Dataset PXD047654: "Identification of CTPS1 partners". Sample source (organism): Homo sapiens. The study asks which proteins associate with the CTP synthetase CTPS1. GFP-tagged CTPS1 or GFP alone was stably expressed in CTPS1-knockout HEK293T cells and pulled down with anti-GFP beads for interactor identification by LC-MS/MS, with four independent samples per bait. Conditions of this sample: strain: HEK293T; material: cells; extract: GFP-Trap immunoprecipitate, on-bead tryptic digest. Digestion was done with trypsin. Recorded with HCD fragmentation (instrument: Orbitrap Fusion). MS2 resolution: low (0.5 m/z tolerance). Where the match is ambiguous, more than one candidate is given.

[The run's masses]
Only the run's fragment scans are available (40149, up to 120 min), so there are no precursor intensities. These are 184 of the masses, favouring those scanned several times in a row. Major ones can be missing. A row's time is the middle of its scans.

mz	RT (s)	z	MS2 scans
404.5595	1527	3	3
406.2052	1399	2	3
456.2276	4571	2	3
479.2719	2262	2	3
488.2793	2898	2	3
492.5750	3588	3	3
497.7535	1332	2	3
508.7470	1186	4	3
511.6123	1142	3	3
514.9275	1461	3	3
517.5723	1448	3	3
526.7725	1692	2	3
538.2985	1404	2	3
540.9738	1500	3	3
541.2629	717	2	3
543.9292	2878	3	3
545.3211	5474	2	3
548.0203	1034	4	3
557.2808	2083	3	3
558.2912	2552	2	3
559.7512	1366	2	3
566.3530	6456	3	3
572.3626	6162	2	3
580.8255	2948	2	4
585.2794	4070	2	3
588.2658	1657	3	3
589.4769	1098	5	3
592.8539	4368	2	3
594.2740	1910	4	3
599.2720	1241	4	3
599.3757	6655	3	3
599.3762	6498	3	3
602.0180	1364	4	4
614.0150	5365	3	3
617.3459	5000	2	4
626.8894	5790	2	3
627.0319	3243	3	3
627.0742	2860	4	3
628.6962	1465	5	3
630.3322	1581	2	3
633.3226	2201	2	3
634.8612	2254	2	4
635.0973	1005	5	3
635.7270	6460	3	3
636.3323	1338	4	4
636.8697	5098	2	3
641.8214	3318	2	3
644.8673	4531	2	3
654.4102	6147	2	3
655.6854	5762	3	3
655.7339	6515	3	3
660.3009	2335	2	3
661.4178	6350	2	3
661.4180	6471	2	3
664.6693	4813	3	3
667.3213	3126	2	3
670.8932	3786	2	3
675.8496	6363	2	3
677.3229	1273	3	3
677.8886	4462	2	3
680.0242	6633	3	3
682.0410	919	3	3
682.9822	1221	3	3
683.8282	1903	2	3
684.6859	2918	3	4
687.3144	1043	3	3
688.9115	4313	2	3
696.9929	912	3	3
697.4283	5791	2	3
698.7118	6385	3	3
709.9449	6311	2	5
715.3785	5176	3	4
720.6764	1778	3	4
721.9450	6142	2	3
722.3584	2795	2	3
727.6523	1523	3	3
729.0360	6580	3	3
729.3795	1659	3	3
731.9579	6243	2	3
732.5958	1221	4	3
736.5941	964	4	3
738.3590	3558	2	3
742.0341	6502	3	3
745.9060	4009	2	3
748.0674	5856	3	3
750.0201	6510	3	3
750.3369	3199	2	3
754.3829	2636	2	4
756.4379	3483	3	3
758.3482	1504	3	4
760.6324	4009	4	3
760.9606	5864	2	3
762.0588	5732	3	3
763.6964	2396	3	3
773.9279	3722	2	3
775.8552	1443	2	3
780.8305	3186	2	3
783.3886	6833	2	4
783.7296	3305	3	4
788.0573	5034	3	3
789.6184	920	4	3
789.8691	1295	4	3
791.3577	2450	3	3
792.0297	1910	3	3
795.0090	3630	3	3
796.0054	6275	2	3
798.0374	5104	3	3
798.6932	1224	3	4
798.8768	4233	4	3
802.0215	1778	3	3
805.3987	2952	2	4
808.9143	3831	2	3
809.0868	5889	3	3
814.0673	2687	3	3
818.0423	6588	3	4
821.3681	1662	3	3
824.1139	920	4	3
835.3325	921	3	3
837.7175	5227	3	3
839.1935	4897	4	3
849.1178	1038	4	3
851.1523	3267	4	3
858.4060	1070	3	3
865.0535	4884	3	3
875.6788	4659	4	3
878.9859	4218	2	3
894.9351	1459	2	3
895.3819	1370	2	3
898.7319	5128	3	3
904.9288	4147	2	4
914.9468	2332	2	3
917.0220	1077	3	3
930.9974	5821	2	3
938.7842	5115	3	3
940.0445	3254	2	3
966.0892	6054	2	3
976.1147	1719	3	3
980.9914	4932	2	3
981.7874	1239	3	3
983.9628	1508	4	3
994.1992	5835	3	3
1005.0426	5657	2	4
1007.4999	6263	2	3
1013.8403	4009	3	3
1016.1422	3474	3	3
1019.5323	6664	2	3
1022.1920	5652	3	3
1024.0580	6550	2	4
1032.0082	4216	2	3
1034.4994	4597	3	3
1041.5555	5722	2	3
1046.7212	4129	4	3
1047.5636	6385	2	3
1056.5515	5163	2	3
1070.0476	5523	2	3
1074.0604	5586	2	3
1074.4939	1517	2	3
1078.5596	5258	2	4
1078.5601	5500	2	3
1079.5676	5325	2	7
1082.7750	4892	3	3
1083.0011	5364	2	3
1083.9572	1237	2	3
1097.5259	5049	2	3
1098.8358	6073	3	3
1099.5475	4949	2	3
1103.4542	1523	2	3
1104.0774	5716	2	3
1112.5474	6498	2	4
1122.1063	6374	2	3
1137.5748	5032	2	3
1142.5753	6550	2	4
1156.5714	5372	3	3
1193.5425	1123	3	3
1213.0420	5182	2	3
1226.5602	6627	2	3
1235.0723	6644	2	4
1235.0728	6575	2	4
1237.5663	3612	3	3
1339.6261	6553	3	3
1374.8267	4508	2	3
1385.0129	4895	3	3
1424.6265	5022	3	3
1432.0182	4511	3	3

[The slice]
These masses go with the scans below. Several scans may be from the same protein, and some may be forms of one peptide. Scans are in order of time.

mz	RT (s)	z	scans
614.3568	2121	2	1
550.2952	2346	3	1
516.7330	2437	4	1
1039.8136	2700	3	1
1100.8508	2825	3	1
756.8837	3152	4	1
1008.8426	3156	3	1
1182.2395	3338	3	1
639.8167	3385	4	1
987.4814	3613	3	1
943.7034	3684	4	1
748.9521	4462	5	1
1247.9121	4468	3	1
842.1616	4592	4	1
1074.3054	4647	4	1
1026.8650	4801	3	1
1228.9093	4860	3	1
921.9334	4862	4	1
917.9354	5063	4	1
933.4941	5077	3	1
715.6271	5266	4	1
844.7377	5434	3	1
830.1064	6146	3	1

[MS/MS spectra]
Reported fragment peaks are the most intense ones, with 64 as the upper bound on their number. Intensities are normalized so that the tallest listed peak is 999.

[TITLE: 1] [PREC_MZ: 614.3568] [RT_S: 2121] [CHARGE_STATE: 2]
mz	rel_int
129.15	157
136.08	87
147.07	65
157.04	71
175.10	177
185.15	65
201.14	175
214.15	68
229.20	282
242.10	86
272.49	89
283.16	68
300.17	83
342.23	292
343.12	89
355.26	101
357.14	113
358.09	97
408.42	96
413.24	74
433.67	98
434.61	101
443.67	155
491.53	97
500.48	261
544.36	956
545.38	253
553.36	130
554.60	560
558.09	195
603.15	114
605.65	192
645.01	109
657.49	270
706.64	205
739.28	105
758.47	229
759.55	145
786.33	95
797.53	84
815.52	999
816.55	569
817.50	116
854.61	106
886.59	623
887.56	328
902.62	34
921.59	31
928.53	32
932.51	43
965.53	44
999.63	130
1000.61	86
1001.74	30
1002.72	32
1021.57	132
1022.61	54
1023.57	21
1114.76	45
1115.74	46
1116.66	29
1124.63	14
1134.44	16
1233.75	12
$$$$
Explained peaks:
- 815.52: y8
- 544.36: y5
- 886.59: y9
- 816.55: y8 isotope
- 887.56: y9 isotope
- 342.23: b3
- 229.20: b2
- 657.49: y6
- 500.48: y10++
- 545.38: y5 isotope
- 758.47: y7
- 558.09: y11++
- 605.65: precursor-H2O++
- 175.10: y1
- 201.14: a2
- 759.55: y7 isotope
- 553.36: b6-H2O
- 999.63: y10
- 491.53: y10-H2O++
- 408.42: y8++
- 1000.61: y10 isotope
- 797.53: y8-H2O
- 413.24: b4
- 157.04: y1-H2O
- 1114.76: y11
Call: LDLAGTLPGSKR [0.99]
Source protein: Proliferation marker protein Ki-67 (MKI67, P46013)

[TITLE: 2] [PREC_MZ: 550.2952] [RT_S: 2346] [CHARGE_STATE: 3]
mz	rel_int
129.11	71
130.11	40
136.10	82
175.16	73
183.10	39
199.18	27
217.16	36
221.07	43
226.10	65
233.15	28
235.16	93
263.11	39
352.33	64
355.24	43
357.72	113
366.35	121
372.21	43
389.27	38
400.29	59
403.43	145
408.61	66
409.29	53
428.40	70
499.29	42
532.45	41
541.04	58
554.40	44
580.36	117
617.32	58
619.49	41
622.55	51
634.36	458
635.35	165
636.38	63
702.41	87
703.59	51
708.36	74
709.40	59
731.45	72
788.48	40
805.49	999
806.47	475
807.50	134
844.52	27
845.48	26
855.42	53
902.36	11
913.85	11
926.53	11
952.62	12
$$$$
Explained peaks:
- 805.49: y6
- 806.47: y6 isotope
- 634.36: b5
- 635.35: b5 isotope
- 403.43: y6++
- 366.35: b6++
- 580.36: y4
- 235.16: a2
- 136.10: imm(Y)
- 708.36: y5
- 175.16: y1
- 731.45: b6
- 400.29: y3-NH3
- 788.48: y6-NH3
- 263.11: b2
- 844.52: b7
Call: YVKENPLPQYLER [0.99]
Source protein: Protein NATD1 (NATD1, Q8N6N6)

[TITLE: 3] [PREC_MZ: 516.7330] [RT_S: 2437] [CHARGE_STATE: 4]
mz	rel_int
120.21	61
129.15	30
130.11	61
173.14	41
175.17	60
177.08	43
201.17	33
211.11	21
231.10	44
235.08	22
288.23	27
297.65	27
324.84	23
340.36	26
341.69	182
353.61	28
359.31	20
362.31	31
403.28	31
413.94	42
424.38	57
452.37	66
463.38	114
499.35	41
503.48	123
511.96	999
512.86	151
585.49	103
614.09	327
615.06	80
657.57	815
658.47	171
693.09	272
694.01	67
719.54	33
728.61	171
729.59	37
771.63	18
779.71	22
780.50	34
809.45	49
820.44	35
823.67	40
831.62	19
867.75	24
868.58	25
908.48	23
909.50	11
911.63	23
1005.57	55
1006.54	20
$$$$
Explained peaks: nothing assigned
Call: none found

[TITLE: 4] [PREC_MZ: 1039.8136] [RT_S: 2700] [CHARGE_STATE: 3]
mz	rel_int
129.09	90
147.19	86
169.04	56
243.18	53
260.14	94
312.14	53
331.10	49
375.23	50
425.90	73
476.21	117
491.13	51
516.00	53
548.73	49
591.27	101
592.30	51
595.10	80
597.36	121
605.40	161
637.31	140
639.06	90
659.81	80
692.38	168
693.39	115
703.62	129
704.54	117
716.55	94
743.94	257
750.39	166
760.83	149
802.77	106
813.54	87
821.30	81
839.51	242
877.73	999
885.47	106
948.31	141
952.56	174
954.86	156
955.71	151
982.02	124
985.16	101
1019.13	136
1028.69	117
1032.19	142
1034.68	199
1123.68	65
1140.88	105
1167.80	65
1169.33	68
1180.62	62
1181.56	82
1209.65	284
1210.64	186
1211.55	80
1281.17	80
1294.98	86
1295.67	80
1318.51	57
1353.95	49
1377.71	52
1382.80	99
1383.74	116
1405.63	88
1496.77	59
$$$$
Explained peaks:
- 1209.65: b10
- 839.51: y7
- 1210.64: b10 isotope
- 952.56: y8
- 692.38: y6
- 750.39: b6
- 605.40: b10++
- 954.86: y17++
- 760.83: b13++
- 637.31: b5
- 703.62: b12++
- 476.21: y4
- 1140.88: y20++
- 591.27: y5
- 1382.80: y12
- 260.14: y2
- 129.09: y1-H2O
- 1405.63: b12
- 147.19: y1
- 1181.56: a10
- 1295.67: y11
- 1180.62: y10
- 1496.77: y13
- 243.18: b2
- 1377.71: a12
- 592.30: y5 isotope
- 375.23: y3
Call: NKEQHLSENEPVDTNSDNNLFTDTDLK [0.99]
Source protein: Nibrin (NBN, O60934)

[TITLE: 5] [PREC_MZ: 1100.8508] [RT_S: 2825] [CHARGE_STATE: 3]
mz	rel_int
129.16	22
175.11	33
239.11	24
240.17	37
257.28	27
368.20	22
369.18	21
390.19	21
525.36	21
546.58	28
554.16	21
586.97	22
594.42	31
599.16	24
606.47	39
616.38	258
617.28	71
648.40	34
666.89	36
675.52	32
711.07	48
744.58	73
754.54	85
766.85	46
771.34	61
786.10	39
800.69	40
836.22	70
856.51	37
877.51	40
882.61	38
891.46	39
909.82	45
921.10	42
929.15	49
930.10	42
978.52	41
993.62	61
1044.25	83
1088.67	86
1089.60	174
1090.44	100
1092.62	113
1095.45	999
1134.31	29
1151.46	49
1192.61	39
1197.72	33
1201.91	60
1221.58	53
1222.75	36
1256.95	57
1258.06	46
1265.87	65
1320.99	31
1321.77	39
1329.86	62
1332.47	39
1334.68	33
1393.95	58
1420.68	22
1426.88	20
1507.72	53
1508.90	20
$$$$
Explained peaks:
- 616.38: y5
- 1092.62: y9
- 754.54: y13++
- 1044.25: y17++
- 744.58: y6
- 617.28: y5 isotope
- 1265.87: y21++
- 1329.86: y22++
- 771.34: b6
- 993.62: y16++
- 1393.95: y23++
- 1221.58: y10
- 1507.72: y13
- 929.15: y15++
- 711.07: y12++
- 978.52: y8
- 891.46: y7
- 1192.61: y20-H2O++
- 240.17: b2-NH3
- 1222.75: y10 isotope
- 175.11: y1
- 675.52: y11++
- 257.28: b2
- 239.11: b2-H2O
- 1420.68: y12
- 368.20: b3-H2O
- 390.19: y3
- 1508.90: y13 isotope
Call: QQEEKQQTTLTEWYSAQENSFKPESQR [0.99]
Source protein: 3'-5' RNA helicase YTHDC2 (YTHDC2, Q9H6S0)

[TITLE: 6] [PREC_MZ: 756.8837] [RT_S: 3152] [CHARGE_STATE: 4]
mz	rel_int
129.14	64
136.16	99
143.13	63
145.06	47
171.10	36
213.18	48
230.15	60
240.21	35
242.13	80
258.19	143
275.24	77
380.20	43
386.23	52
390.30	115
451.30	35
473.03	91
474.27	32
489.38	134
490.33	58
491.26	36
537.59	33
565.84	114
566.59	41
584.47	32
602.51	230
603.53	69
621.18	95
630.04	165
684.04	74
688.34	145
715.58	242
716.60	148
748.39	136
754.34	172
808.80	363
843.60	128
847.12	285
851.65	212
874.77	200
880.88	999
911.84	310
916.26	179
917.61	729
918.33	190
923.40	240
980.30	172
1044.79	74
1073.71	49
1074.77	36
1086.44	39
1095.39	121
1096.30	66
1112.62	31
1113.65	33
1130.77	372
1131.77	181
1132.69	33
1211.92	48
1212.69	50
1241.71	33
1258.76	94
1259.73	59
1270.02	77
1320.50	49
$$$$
Explained peaks:
- 880.88: y24+++
- 1130.77: y10
- 808.80: y22+++
- 847.12: y23+++
- 715.58: y6
- 923.40: y25+++
- 602.51: y5
- 851.65: y16++
- 1131.77: y10 isotope
- 916.26: y17++
- 980.30: y18++
- 754.34: y21+++
- 630.04: y11++
- 258.19: b3
- 748.39: b7-NH3
- 489.38: y4
- 843.60: y7
- 1095.39: y20++
- 390.30: y3
- 565.84: y10++
- 136.16: imm(Y)
- 1258.76: y11
- 473.03: y8++
- 1044.79: y19++
- 603.53: y5 isotope
- 129.14: y1-H2O
- 230.15: a3
- 490.33: y4 isotope
- 386.23: b4
- 1073.71: y9
- 1320.50: y24++
- 145.06: b2
- 1074.77: y9 isotope
- 240.21: b3-H2O
- 1113.65: y10-NH3
- 1241.71: y11-NH3
- 537.59: y9++
- 1112.62: y10-H2O
Call: SGLQTDYATEKESADGLQGETQLLVSRK [0.99]
Source protein: Proliferation marker protein Ki-67 (MKI67, P46013)

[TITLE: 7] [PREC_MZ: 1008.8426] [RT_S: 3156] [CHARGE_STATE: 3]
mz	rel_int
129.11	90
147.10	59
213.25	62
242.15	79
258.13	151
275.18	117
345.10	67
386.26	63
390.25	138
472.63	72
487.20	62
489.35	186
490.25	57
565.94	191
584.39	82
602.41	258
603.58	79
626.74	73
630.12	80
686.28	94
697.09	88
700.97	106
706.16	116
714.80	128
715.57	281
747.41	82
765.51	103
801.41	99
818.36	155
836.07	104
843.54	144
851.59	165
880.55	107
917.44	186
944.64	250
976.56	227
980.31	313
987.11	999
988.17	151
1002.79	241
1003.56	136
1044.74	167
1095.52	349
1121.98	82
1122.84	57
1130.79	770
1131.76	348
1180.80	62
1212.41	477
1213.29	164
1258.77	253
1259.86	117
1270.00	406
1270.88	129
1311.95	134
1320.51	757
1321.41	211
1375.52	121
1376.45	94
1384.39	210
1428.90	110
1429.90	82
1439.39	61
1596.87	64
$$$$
The same neutral mass as scan 6, in a different charge state and at about the same time. The peaks in common include that scan's y11, y11++, y16++, y18++, y19++, y20++, y24++ and y24+++.
Explained peaks:
- 1130.79: y10 or y21++
- 1320.51: y24++
- 1212.41: y22++ or b23++
- 1270.00: y23++
- 1095.52: y20++
- 980.31: y18++
- 715.57: y6
- 602.41: y5
- 1258.77: y11
- 944.64: y8
- 976.56: b19++
- 1384.39: y25++
- 565.94: y10++
- 489.35: y4
- 1044.74: y19++
- 851.59: y16++
- 818.36: b8-H2O or b16-H2O++
- 258.13: b3
- 843.54: y7
- 390.25: y3
- 1259.86: y11 isotope
- 706.16: b13++ or y13-H2O++
- 1428.90: y13
- 880.55: y24+++
- 765.51: b7
- 129.11: y1-H2O
- 697.09: y19+++ or b13-H2O++
- 1429.90: y13 isotope
- 584.39: b6-H2O or y5-H2O
- 747.41: b7-H2O
- 630.12: y11++
- 603.58: y5 isotope
- 386.26: b4
- 487.20: b5
- 147.10: y1
- 490.25: y4 isotope
Call: SGLQTDYATEKESADGLQGETQLLVSRK [0.99]
Source protein: Proliferation marker protein Ki-67 (MKI67, P46013)

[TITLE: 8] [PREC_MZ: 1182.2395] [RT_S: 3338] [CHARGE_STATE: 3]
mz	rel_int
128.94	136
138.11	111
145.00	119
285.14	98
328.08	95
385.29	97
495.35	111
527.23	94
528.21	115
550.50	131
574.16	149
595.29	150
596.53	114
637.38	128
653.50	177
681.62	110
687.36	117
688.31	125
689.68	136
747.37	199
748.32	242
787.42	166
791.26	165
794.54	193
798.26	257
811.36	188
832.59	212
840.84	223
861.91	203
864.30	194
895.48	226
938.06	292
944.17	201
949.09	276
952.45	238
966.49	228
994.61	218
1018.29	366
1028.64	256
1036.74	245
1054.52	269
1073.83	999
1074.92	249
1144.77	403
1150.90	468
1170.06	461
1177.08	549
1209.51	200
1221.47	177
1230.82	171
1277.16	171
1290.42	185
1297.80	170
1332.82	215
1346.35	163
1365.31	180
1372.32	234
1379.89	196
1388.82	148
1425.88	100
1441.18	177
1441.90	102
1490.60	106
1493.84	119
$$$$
Relative to scan 4, this peptide measures about 427.28 Da heavier. The peaks in common include that scan's b5 and b10. Moved by the same mass: scan 4's y1 to 574.16 (y5 here), y2 to 687.36 (y6 here), y5 to 1018.29 (y9 here), y8 to 1379.89 (y12 here).
Explained peaks:
- 1018.29: y9
- 1372.32: b24++
- 966.49: b8
- 861.91: y15++
- 1209.51: b10
- 747.37: y13++ or y20+++
- 1379.89: y12
- 811.36: b14++
- 1290.42: y23++
- 574.16: y5
- 637.38: b5
- 1493.84: y13
- 687.36: y6
Call: NKEQHLSENEPVDTNSDNNLFTDTDLKSIVK [0.90]
Source protein: Nibrin (NBN, O60934)

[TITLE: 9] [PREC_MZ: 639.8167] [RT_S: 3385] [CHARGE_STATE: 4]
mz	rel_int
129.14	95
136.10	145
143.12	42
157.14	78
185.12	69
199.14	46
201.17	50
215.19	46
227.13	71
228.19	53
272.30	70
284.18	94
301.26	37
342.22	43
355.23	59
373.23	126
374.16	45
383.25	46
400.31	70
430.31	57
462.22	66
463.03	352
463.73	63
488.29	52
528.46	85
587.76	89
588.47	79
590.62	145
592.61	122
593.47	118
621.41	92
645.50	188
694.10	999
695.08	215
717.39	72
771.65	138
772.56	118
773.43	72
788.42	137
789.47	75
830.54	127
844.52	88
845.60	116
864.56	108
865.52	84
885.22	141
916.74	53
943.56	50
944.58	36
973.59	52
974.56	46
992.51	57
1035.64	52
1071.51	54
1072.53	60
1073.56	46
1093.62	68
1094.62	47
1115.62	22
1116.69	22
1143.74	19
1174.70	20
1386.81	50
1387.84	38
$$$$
Explained peaks:
- 694.10: y11++
- 463.03: y11+++
- 645.50: y10++
- 590.62: y15+++
- 136.10: imm(Y)
- 788.42: y6 or b6
- 587.76: y9++
- 528.46: y4
- 157.14: y1-H2O
- 400.31: y3
- 272.30: y2
- 185.12: b2-NH3
- 462.22: b4
- 1071.51: b9
- 916.74: y7
- 1386.81: y11
- 383.25: y3-NH3
- 1387.84: y11 isotope
- 1174.70: y9
Call: NSLM(ox)YYPEGVPDEEQLFKKPR [0.99]
Source protein: Splicing factor ESS-2 homolog (ESS2, Q96DF8)

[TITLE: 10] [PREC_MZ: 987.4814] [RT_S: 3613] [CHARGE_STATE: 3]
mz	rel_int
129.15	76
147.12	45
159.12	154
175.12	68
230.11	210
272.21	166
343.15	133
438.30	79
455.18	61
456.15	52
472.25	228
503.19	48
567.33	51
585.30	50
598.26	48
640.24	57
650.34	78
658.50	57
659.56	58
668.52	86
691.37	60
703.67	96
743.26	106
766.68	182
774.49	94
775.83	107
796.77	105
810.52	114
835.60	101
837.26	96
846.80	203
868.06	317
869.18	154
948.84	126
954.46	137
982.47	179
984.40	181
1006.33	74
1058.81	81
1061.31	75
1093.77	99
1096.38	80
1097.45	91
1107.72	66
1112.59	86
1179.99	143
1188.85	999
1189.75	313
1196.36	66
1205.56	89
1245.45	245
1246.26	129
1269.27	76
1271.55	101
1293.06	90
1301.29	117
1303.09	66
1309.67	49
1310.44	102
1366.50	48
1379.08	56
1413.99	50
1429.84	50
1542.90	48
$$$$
Explained peaks:
- 1188.85: y21++
- 1245.45: y22++
- 472.25: b4
- 230.11: b2
- 159.12: imm(W)
- 343.15: b3
- 774.49: b14++
- 1096.38: y19++
- 438.30: y3
- 129.15: y1-H2O
- 1061.31: y18++
- 455.18: b4-NH3
- 567.33: b5-H2O
- 585.30: b5
- 1366.50: y24++
- 1542.90: y13
- 147.12: y1
Call: DNLELPSAEHQAIESSQASVETWKYK [0.90]
Source protein: Splicing factor ESS-2 homolog (ESS2, Q96DF8)

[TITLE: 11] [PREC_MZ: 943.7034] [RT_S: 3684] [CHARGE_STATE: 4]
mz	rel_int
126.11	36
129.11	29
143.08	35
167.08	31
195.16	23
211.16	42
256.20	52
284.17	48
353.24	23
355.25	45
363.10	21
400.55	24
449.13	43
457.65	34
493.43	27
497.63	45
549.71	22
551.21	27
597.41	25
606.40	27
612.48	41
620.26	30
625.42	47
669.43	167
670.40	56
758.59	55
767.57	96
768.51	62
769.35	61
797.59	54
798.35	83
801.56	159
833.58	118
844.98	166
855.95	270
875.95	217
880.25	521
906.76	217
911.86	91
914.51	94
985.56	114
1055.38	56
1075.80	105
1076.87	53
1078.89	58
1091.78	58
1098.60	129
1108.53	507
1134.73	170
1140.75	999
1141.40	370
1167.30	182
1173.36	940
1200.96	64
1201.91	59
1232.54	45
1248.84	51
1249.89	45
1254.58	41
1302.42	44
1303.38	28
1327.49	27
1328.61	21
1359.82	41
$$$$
Explained peaks: nothing assigned
Call: unknown

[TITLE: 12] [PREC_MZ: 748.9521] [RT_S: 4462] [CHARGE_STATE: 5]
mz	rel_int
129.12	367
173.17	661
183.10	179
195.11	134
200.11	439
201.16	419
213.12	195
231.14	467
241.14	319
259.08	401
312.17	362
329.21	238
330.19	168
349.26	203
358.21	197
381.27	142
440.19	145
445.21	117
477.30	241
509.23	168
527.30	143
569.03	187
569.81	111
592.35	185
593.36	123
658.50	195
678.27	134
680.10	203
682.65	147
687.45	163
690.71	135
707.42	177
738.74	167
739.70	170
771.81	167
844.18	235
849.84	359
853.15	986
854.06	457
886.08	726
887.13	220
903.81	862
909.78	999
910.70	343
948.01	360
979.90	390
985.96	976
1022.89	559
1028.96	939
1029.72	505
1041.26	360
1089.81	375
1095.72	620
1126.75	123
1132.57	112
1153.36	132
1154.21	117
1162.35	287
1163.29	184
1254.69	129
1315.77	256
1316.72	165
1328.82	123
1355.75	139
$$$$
Explained peaks:
- 909.78: y24+++ or y8
- 853.15: y15++
- 903.81: y16++
- 886.08: y23+++
- 231.14: a2
- 259.08: b2
- 129.12: y1-H2O
- 312.17: b3-H2O
- 1041.26: y18++
- 241.14: b2-H2O
- 1162.35: y20++
- 477.30: y4
- 349.26: y3
- 658.50: b6
- 592.35: y5
- 707.42: y6
- 440.19: b4-H2O
- 527.30: b5-H2O
- 1355.75: y12
- 678.27: y12++
- 1254.69: y11
Call: EEAQSLEDLAGFKELFQTPDHTEESTTDDKTTK [0.99]
Source protein: Proliferation marker protein Ki-67 (MKI67, P46013)

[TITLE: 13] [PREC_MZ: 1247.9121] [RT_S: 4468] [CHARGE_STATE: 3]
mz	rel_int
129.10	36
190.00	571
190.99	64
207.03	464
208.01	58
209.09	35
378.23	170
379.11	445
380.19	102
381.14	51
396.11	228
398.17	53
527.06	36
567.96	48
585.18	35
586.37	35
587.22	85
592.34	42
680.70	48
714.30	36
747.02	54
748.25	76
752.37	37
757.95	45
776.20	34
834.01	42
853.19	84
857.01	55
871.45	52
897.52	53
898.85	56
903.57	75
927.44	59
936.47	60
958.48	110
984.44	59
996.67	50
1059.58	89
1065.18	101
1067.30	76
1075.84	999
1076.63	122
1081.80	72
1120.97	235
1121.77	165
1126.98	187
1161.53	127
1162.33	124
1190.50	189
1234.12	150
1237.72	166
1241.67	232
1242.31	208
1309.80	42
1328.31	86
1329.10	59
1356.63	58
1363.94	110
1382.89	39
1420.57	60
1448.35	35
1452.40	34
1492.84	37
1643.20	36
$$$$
Explained peaks:
- 1242.31: precursor-H2O+++
- 1363.94: y24++
- 853.19: y15++
- 903.57: y16++
- 1420.57: y25++
- 747.02: y13++
- 996.67: y9
- 592.34: y5
- 1492.84: y13
- 129.10: y1-H2O
Call: EEAQSLEDLAGFKELFQ(deam)TPDHTEESTTDDKTTK [0.30]; else EEAQSLEDLAGFKELFQTPDHTEESTTDDKTTK at M+1 [0.10]
The extra dalton could be deamidation or an isotope peak.
Source protein: Proliferation marker protein Ki-67 (MKI67, P46013), if the peptide is right

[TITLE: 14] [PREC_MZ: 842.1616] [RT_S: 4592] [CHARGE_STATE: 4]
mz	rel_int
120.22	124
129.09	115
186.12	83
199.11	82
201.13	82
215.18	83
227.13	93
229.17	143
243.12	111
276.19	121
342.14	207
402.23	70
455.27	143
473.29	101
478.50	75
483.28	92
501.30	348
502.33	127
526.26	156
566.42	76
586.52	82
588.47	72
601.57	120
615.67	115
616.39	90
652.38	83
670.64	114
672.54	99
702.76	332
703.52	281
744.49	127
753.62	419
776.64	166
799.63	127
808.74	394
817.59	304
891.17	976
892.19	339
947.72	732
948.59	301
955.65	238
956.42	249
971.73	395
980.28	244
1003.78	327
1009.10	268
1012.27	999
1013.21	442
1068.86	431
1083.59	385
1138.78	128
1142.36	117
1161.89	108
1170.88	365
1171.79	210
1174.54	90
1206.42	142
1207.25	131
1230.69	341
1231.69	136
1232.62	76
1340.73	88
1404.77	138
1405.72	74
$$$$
Explained peaks:
- 1012.27: y17++
- 891.17: y15++
- 947.72: y16++
- 1068.86: y18++
- 753.62: y13++
- 1083.59: y9 or b11
- 1170.88: y20++
- 501.30: b5
- 1230.69: b12
- 817.59: y14++
- 955.65: b9
- 1206.42: y21++
- 1404.77: y12
- 1231.69: b12 isotope
- 502.33: b5 isotope
- 120.22: imm(F)
- 276.19: y2
- 1142.36: y19++ or b21++
- 473.29: y4-H2O
- 672.54: b13++
- 186.12: b2
- 478.50: b9++
- 1405.72: y12 isotope
- 588.47: y15-H2O+++
- 402.23: b4
Call: GKSEVPEDLAGFIELFQTPSHTKESM(ox)TNEK [0.99]
Source protein: Proliferation marker protein Ki-67 (MKI67, P46013)

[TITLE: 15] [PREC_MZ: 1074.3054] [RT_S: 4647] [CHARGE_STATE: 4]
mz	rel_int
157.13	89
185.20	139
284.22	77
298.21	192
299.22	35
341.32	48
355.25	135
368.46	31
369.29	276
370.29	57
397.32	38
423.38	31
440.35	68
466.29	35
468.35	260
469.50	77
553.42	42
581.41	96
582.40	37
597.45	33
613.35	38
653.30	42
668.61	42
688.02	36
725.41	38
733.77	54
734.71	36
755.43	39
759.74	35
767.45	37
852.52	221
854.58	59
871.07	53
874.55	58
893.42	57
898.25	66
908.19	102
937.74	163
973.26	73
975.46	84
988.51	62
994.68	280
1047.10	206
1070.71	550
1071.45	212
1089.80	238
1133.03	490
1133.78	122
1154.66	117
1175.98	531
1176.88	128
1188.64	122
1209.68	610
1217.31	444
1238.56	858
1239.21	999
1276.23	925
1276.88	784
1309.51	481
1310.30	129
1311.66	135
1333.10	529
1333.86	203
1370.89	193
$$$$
Explained peaks:
- 1276.23: y35+++
- 1238.56: y34+++
- 1175.98: y32+++
- 1333.10: y37+++
- 1133.03: y31+++
- 369.29: b4
- 468.35: b5
- 1089.80: y30+++
- 852.52: y23+++
- 1047.10: y29+++
- 298.21: b3
- 937.74: y25+++
- 185.20: b2
- 1311.66: b38+++
- 581.41: b6
- 157.13: a2 or y1-H2O
- 975.46: y26+++
- 469.50: b5 isotope
- 440.35: a5
- 370.29: b4 isotope
- 341.32: a4
- 553.42: a6
- 668.61: b7
- 582.40: b6 isotope
Call: AIIAVLSTEEQSAGLQQPSGIGQRPRPM(ox)SSEELPLASSWR at M+1 [0.85]
Source protein: 3'-5' RNA helicase YTHDC2 (YTHDC2, Q9H6S0)

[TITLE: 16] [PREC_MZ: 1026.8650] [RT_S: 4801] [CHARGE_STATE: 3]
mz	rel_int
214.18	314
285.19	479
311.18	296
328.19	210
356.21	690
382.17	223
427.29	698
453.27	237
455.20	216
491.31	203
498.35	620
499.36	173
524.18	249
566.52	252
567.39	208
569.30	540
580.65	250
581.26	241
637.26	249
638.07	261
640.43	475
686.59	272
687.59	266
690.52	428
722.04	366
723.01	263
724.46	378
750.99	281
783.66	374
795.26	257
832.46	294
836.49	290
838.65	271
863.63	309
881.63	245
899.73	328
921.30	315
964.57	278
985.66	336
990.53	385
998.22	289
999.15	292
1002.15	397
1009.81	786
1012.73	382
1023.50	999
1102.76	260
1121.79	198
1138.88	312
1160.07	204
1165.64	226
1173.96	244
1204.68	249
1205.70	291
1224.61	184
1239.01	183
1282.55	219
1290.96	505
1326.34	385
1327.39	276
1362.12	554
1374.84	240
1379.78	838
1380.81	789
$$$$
Explained peaks:
- 1379.78: y13
- 1380.81: y13 isotope
- 427.29: b6
- 356.21: b5
- 498.35: b7
- 1362.12: y28++
- 1290.96: y26++
- 285.19: b4
- 690.52: y13++
- 1326.34: y27++
- 214.18: b3
- 1102.76: y22++
- 566.52: b13++
- 1173.96: y24++
- 499.36: b7 isotope
Call: AAAAAAASFAAEQAGAAALLPLGAAADHHSLYK at M+1 [0.85]
Source protein: Transcription factor SOX-4 (SOX4, Q06945)

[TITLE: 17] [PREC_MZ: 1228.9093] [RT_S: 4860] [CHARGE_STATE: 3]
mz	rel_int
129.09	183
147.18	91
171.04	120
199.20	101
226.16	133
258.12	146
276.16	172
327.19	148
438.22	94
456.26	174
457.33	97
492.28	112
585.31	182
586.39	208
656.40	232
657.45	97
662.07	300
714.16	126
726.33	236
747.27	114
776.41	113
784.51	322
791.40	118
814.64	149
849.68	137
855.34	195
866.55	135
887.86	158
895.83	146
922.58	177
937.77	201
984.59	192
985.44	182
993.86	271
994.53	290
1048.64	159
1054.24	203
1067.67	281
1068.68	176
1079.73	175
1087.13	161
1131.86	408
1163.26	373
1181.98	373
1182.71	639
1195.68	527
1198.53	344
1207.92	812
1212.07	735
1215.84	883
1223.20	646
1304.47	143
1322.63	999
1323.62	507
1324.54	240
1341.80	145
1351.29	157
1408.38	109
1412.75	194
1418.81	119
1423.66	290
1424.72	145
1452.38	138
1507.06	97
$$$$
Explained peaks:
- 1322.63: y12
- 1223.20: precursor-H2O+++
- 1195.68: y32+++
- 1323.62: y12 isotope
- 1131.86: b20++
- 1163.26: y31+++
- 1181.98: b21++
- 784.51: b7
- 662.07: y12++
- 1423.66: y13
- 1067.67: b19++
- 726.33: y6
- 656.40: b6
- 937.77: b17++
- 855.34: y7
- 1412.75: b13
- 984.59: b9
- 129.09: y1-H2O
- 585.31: b5
- 456.26: b4
- 276.16: y2
- 1351.29: y24++ or b25++
- 327.19: b3
- 258.12: y2-H2O
- 1341.80: b12
- 1424.72: y13 isotope
- 776.41: y14++ or y21-H2O+++
- 492.28: y4
- 199.20: b2
- 657.45: b6 isotope
- 438.22: b4-H2O
- 147.18: y1
Call: TPKEEAQSLEDLAGFKELFQTPGPSEESM(ox)TDEK [0.99]
Source protein: Proliferation marker protein Ki-67 (MKI67, P46013)

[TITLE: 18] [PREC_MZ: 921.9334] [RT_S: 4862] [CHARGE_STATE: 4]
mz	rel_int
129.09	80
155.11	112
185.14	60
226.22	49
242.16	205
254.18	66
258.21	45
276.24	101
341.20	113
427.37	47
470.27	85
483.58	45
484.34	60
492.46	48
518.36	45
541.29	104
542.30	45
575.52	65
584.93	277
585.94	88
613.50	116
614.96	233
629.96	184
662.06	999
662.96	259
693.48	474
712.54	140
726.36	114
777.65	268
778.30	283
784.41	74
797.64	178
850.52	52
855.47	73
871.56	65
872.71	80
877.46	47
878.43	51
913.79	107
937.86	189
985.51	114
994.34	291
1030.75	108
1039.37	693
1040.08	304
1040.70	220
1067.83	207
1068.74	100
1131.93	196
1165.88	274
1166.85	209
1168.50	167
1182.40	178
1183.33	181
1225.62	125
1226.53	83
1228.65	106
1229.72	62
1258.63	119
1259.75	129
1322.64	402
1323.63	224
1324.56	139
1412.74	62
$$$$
Same neutral mass as scan 17, in a different charge state and at about the same time. Shared peaks include scan 17's b19++, b20++, b21++, y2, y6, y7, y12 and y12++.
Explained peaks:
- 662.06: y12++
- 1322.64: y12
- 994.34: b18++
- 584.93: y10++
- 614.96: b11++
- 1067.83: b19++
- 1131.93: b20++
- 937.86: b17++
- 1182.40: b21++
- 1168.50: y10
- 1225.62: y11
- 613.50: y11++
- 726.36: y6
- 1228.65: b11
- 276.24: y2
- 1226.53: y11 isotope
- 129.09: y1-H2O
- 784.41: b7
- 855.47: y7
- 871.56: b8
- 1412.74: b13
- 1229.72: b11 isotope
- 258.21: y2-H2O
Call: TPKEEAQSLEDLAGFKELFQTPGPSEESM(ox)TDEK [0.99]
Source protein: Proliferation marker protein Ki-67 (MKI67, P46013)

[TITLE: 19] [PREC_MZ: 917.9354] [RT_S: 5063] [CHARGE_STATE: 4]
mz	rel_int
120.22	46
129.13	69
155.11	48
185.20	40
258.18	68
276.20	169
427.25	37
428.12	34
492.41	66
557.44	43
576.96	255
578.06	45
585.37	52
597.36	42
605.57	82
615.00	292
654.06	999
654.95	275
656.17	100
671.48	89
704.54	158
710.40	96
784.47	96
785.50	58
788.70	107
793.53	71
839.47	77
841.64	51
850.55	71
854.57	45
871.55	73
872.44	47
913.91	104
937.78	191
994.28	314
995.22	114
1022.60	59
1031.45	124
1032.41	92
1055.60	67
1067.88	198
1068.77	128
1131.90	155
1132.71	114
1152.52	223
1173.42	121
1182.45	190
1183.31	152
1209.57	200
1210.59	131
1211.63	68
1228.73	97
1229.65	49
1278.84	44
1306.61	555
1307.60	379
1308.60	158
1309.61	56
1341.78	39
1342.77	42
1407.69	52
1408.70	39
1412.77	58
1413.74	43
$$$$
Relative to scan 18, this peptide measures about 15.99 Da lighter. Recurring here: that scan's b11++, b13, b17++, b18++, b19++, b20++, b21++ and y2. Moved by the same mass, divided by the ion's charge: scan 18's y6 to 710.40, y7 to 839.47, y10 to 1152.52, y10++ to 576.96, y11 to 1209.57.
Explained peaks:
- 654.06: y12++
- 1306.61: y12
- 1307.60: y12 isotope
- 994.28: b18++
- 615.00: b11++
- 576.96: y10++
- 1152.52: y10
- 1209.57: y11
- 1067.88: b19++
- 937.78: b17++
- 1182.45: b21++
- 276.20: y2
- 704.54: y13++
- 1131.90: b20++
- 1173.42: b21-H2O++
- 788.70: b21+++
- 1228.73: b11
- 784.47: b7
- 710.40: y6
- 671.48: b12++
- 605.57: y11++
- 839.47: y7
- 871.55: b8
- 129.13: y1-H2O
- 258.18: y2-H2O
- 1055.60: y9
- 492.41: y4
- 1412.77: b13
- 785.50: b7 isotope
- 585.37: b5
- 1407.69: y13
- 1229.65: b11 isotope
- 872.44: b8 isotope
- 120.22: imm(F)
- 854.57: b8-NH3
- 1278.84: y23++
- 1413.74: b13 isotope
- 1341.78: b12
- 1408.70: y13 isotope
Call: TPKEEAQSLEDLAGFKELFQTPGPSEESMTDEK [0.99]
Source protein: Proliferation marker protein Ki-67 (MKI67, P46013)

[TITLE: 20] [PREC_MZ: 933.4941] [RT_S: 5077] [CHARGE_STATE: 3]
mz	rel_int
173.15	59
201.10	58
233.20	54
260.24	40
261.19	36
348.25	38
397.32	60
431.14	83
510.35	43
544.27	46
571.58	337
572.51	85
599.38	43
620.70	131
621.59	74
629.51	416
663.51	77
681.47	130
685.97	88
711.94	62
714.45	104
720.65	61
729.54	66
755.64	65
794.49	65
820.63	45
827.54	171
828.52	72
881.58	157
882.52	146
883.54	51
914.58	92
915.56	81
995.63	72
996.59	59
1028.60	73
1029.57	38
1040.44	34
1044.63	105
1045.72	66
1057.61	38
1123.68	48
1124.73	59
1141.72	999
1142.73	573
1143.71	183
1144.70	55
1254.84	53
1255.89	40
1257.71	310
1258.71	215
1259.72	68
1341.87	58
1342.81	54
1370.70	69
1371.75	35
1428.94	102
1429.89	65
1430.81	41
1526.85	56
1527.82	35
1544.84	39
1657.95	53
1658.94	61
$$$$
Explained peaks:
- 1141.72: y10
- 629.51: b11++
- 571.58: y10++
- 1257.71: b11
- 1258.71: b11 isotope
- 827.54: b7
- 881.58: y8
- 681.47: y6
- 1044.63: y9
- 714.45: b6
- 1428.94: y13
- 914.58: b8
- 685.97: b12++
- 663.51: y6-H2O
- 1028.60: b9
- 828.52: b7 isotope
- 1370.70: b12
- 729.54: b13++
- 1045.72: y9 isotope
- 794.49: y7
- 1429.89: y13 isotope
- 1658.94: b15 isotope
- 397.32: y3
- 173.15: a2
- 201.10: b2
- 1341.87: y12
- 1526.85: b14-H2O
- 1342.81: y12 isotope
- 1657.95: b15
- 1254.84: y11
- 1123.68: y10-H2O
- 599.38: b5
- 510.35: y4
- 260.24: y2
- 1255.89: y11 isotope
- 1544.84: b14
- 1029.57: b9 isotope
- 1371.75: b12 isotope
Call: SLERLDLSNNDISSLPYSLGNLHLK [0.99]
Source protein: Leucine-rich repeat-containing protein 40 (LRRC40, Q9H9A6)

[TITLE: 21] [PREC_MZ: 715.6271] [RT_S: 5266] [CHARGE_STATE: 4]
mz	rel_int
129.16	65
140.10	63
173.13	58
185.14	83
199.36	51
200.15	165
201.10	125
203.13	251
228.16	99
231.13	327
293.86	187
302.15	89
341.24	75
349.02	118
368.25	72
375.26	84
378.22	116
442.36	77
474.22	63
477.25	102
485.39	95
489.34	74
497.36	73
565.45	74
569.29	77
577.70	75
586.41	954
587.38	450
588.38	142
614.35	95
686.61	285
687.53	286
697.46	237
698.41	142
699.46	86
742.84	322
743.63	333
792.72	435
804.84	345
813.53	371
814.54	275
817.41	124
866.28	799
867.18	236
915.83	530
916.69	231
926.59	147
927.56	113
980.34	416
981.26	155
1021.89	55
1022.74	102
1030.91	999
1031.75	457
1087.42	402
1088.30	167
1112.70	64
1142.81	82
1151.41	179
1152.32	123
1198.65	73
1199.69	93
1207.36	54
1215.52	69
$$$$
Explained peaks:
- 1030.91: y17++
- 586.41: y9++
- 866.28: y14++
- 915.83: y15++
- 792.72: y13++
- 980.34: y16++
- 1087.42: y18++
- 231.13: b2
- 742.84: y12++
- 687.53: b6
- 686.61: y11++
- 203.13: a2
- 1151.41: y19++
- 302.15: b3
- 565.45: b10++
- 1215.52: y20++
- 129.16: y1-H2O
- 1112.70: b10-NH3
- 1021.89: y17-H2O++
Call: TEAEQQITEVFVLAERIEINRNEK [0.99]
Source protein: Proliferation marker protein Ki-67 (MKI67, P46013)

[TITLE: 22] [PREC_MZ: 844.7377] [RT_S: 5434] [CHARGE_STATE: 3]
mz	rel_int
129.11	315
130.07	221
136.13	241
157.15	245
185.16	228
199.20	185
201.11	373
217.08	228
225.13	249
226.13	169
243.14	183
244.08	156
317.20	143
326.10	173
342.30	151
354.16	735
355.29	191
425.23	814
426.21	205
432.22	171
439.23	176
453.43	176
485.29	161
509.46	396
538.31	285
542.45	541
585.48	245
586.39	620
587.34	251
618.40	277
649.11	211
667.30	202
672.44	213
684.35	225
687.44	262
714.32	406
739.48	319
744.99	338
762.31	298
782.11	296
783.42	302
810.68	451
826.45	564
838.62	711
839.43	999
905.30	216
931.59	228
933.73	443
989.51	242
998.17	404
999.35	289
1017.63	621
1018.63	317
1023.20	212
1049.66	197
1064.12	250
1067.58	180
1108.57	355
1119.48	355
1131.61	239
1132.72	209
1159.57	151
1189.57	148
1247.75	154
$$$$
Explained peaks:
- 425.23: b4
- 354.16: b3
- 1017.63: y10
- 542.45: y5
- 933.73: y17++
- 998.17: y18++
- 509.46: y10++
- 1108.57: b20++
- 1018.63: y10 isotope
- 129.11: y1-H2O
- 783.42: y8
- 762.31: y14++
- 538.31: b5
- 225.13: b2
- 426.21: b4 isotope
- 667.30: b6
- 355.29: b3 isotope
- 326.10: a3
- 1247.75: y12
- 317.20: y3
Call: (pyro)-QLEALENDNFQDDPHAGLPQLGK [0.99]
Source protein: Zinc finger HIT domain-containing protein 1 (ZNHIT1, O43257)

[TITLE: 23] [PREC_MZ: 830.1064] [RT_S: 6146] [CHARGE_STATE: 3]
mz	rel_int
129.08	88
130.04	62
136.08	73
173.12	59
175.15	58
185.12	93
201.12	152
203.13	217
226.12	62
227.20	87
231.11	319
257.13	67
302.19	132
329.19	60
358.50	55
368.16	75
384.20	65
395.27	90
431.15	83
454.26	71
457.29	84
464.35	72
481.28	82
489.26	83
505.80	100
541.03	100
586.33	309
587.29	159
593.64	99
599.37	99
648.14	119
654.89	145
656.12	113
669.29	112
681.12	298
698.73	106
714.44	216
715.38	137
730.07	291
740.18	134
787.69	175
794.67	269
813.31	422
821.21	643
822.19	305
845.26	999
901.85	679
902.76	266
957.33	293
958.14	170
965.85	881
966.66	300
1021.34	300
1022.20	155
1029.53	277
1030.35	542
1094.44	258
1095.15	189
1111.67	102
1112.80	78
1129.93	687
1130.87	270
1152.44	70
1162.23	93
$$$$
Relative to scan 21, the neutral mass is about 371.18 Da lighter. Shared peaks include that scan's b2 and b3. Moved by the same mass, divided by the ion's charge: that scan's y16++ to 794.67 (y13++ here), y18++ to 901.85 (y15++ here), y19++ to 965.85 (y16++ here).
Explained peaks:
- 845.26: y14++ or b15++
- 965.85: y16++
- 1129.93: y19++
- 901.85: y15++
- 231.11: b2
- 730.07: y12++ or y18+++
- 794.67: y13++
- 1094.44: y18++
- 203.13: a2
- 302.19: b3
- 1111.67: b10-H2O
- 431.15: b4
- 1112.80: b10-H2O isotope
- 454.26: y11+++
- 175.15: y1
Call: TEAEQQITEVFVLAERIEINR [0.90]
Source protein: Proliferation marker protein Ki-67 (MKI67, P46013)

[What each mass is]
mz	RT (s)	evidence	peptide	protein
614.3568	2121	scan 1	LDLAGTLPGSKR	MKI67
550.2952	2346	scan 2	YVKENPLPQYLER	NATD1
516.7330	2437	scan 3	unassigned	-
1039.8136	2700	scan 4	NKEQHLSENEPVDTNSDNNLFTDTDLK	NBN
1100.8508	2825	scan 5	QQEEKQQTTLTEWYSAQENSFKPESQR	YTHDC2
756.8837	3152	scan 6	SGLQTDYATEKESADGLQGETQLLVSRK	MKI67
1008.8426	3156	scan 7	SGLQTDYATEKESADGLQGETQLLVSRK	MKI67
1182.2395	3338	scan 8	NKEQHLSENEPVDTNSDNNLFTDTDLKSIVK	NBN
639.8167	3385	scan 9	NSLM(ox)YYPEGVPDEEQLFKKPR	ESS2
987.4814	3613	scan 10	DNLELPSAEHQAIESSQASVETWKYK	ESS2
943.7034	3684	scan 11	unassigned	-
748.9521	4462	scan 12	EEAQSLEDLAGFKELFQTPDHTEESTTDDKTTK	MKI67
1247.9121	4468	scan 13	EEAQSLEDLAGFKELFQ(deam)TPDHTEESTTDDKTTK (only a guess)	MKI67, if the peptide is right
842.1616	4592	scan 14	GKSEVPEDLAGFIELFQTPSHTKESM(ox)TNEK	MKI67
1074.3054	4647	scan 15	AIIAVLSTEEQSAGLQQPSGIGQRPRPM(ox)SSEELPLASSWR at M+1	YTHDC2
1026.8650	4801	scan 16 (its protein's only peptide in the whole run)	AAAAAAASFAAEQAGAAALLPLGAAADHHSLYK at M+1	SOX4 (rests on one peptide)
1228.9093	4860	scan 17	TPKEEAQSLEDLAGFKELFQTPGPSEESM(ox)TDEK	MKI67
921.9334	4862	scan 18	TPKEEAQSLEDLAGFKELFQTPGPSEESM(ox)TDEK	MKI67
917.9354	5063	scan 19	TPKEEAQSLEDLAGFKELFQTPGPSEESMTDEK	MKI67
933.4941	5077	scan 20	SLERLDLSNNDISSLPYSLGNLHLK	LRRC40
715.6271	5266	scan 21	TEAEQQITEVFVLAERIEINRNEK	MKI67
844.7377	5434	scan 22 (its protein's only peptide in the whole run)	(pyro)-QLEALENDNFQDDPHAGLPQLGK	ZNHIT1 (rests on one peptide)
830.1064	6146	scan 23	TEAEQQITEVFVLAERIEINR	MKI67

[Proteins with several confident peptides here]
- Scans 1, 6, 7, 12, 14, 17, 18, 19, 21 and 23: 7 peptides of Proliferation marker protein Ki-67 (MKI67, P46013). These scans cover residues 264-291, 1091-1123, 1198-1209, 1702-1731, 2068-2100 and 3099-3122 of its 3256 residues. Scan 13 may belong here too.
- Scans 4 and 8: 2 peptides of Nibrin (NBN, O60934). These scans cover residues 503-533 of its 754 residues.
- Scans 5 and 15: 2 peptides of 3'-5' RNA helicase YTHDC2 (YTHDC2, Q9H6S0). These scans cover residues 402-428 and 1155-1194 of its 1430 residues.
- Scans 9 and 10: 2 peptides of Splicing factor ESS-2 homolog (ESS2, Q96DF8). These scans cover residues 194-219 and 222-242 of its 476 residues.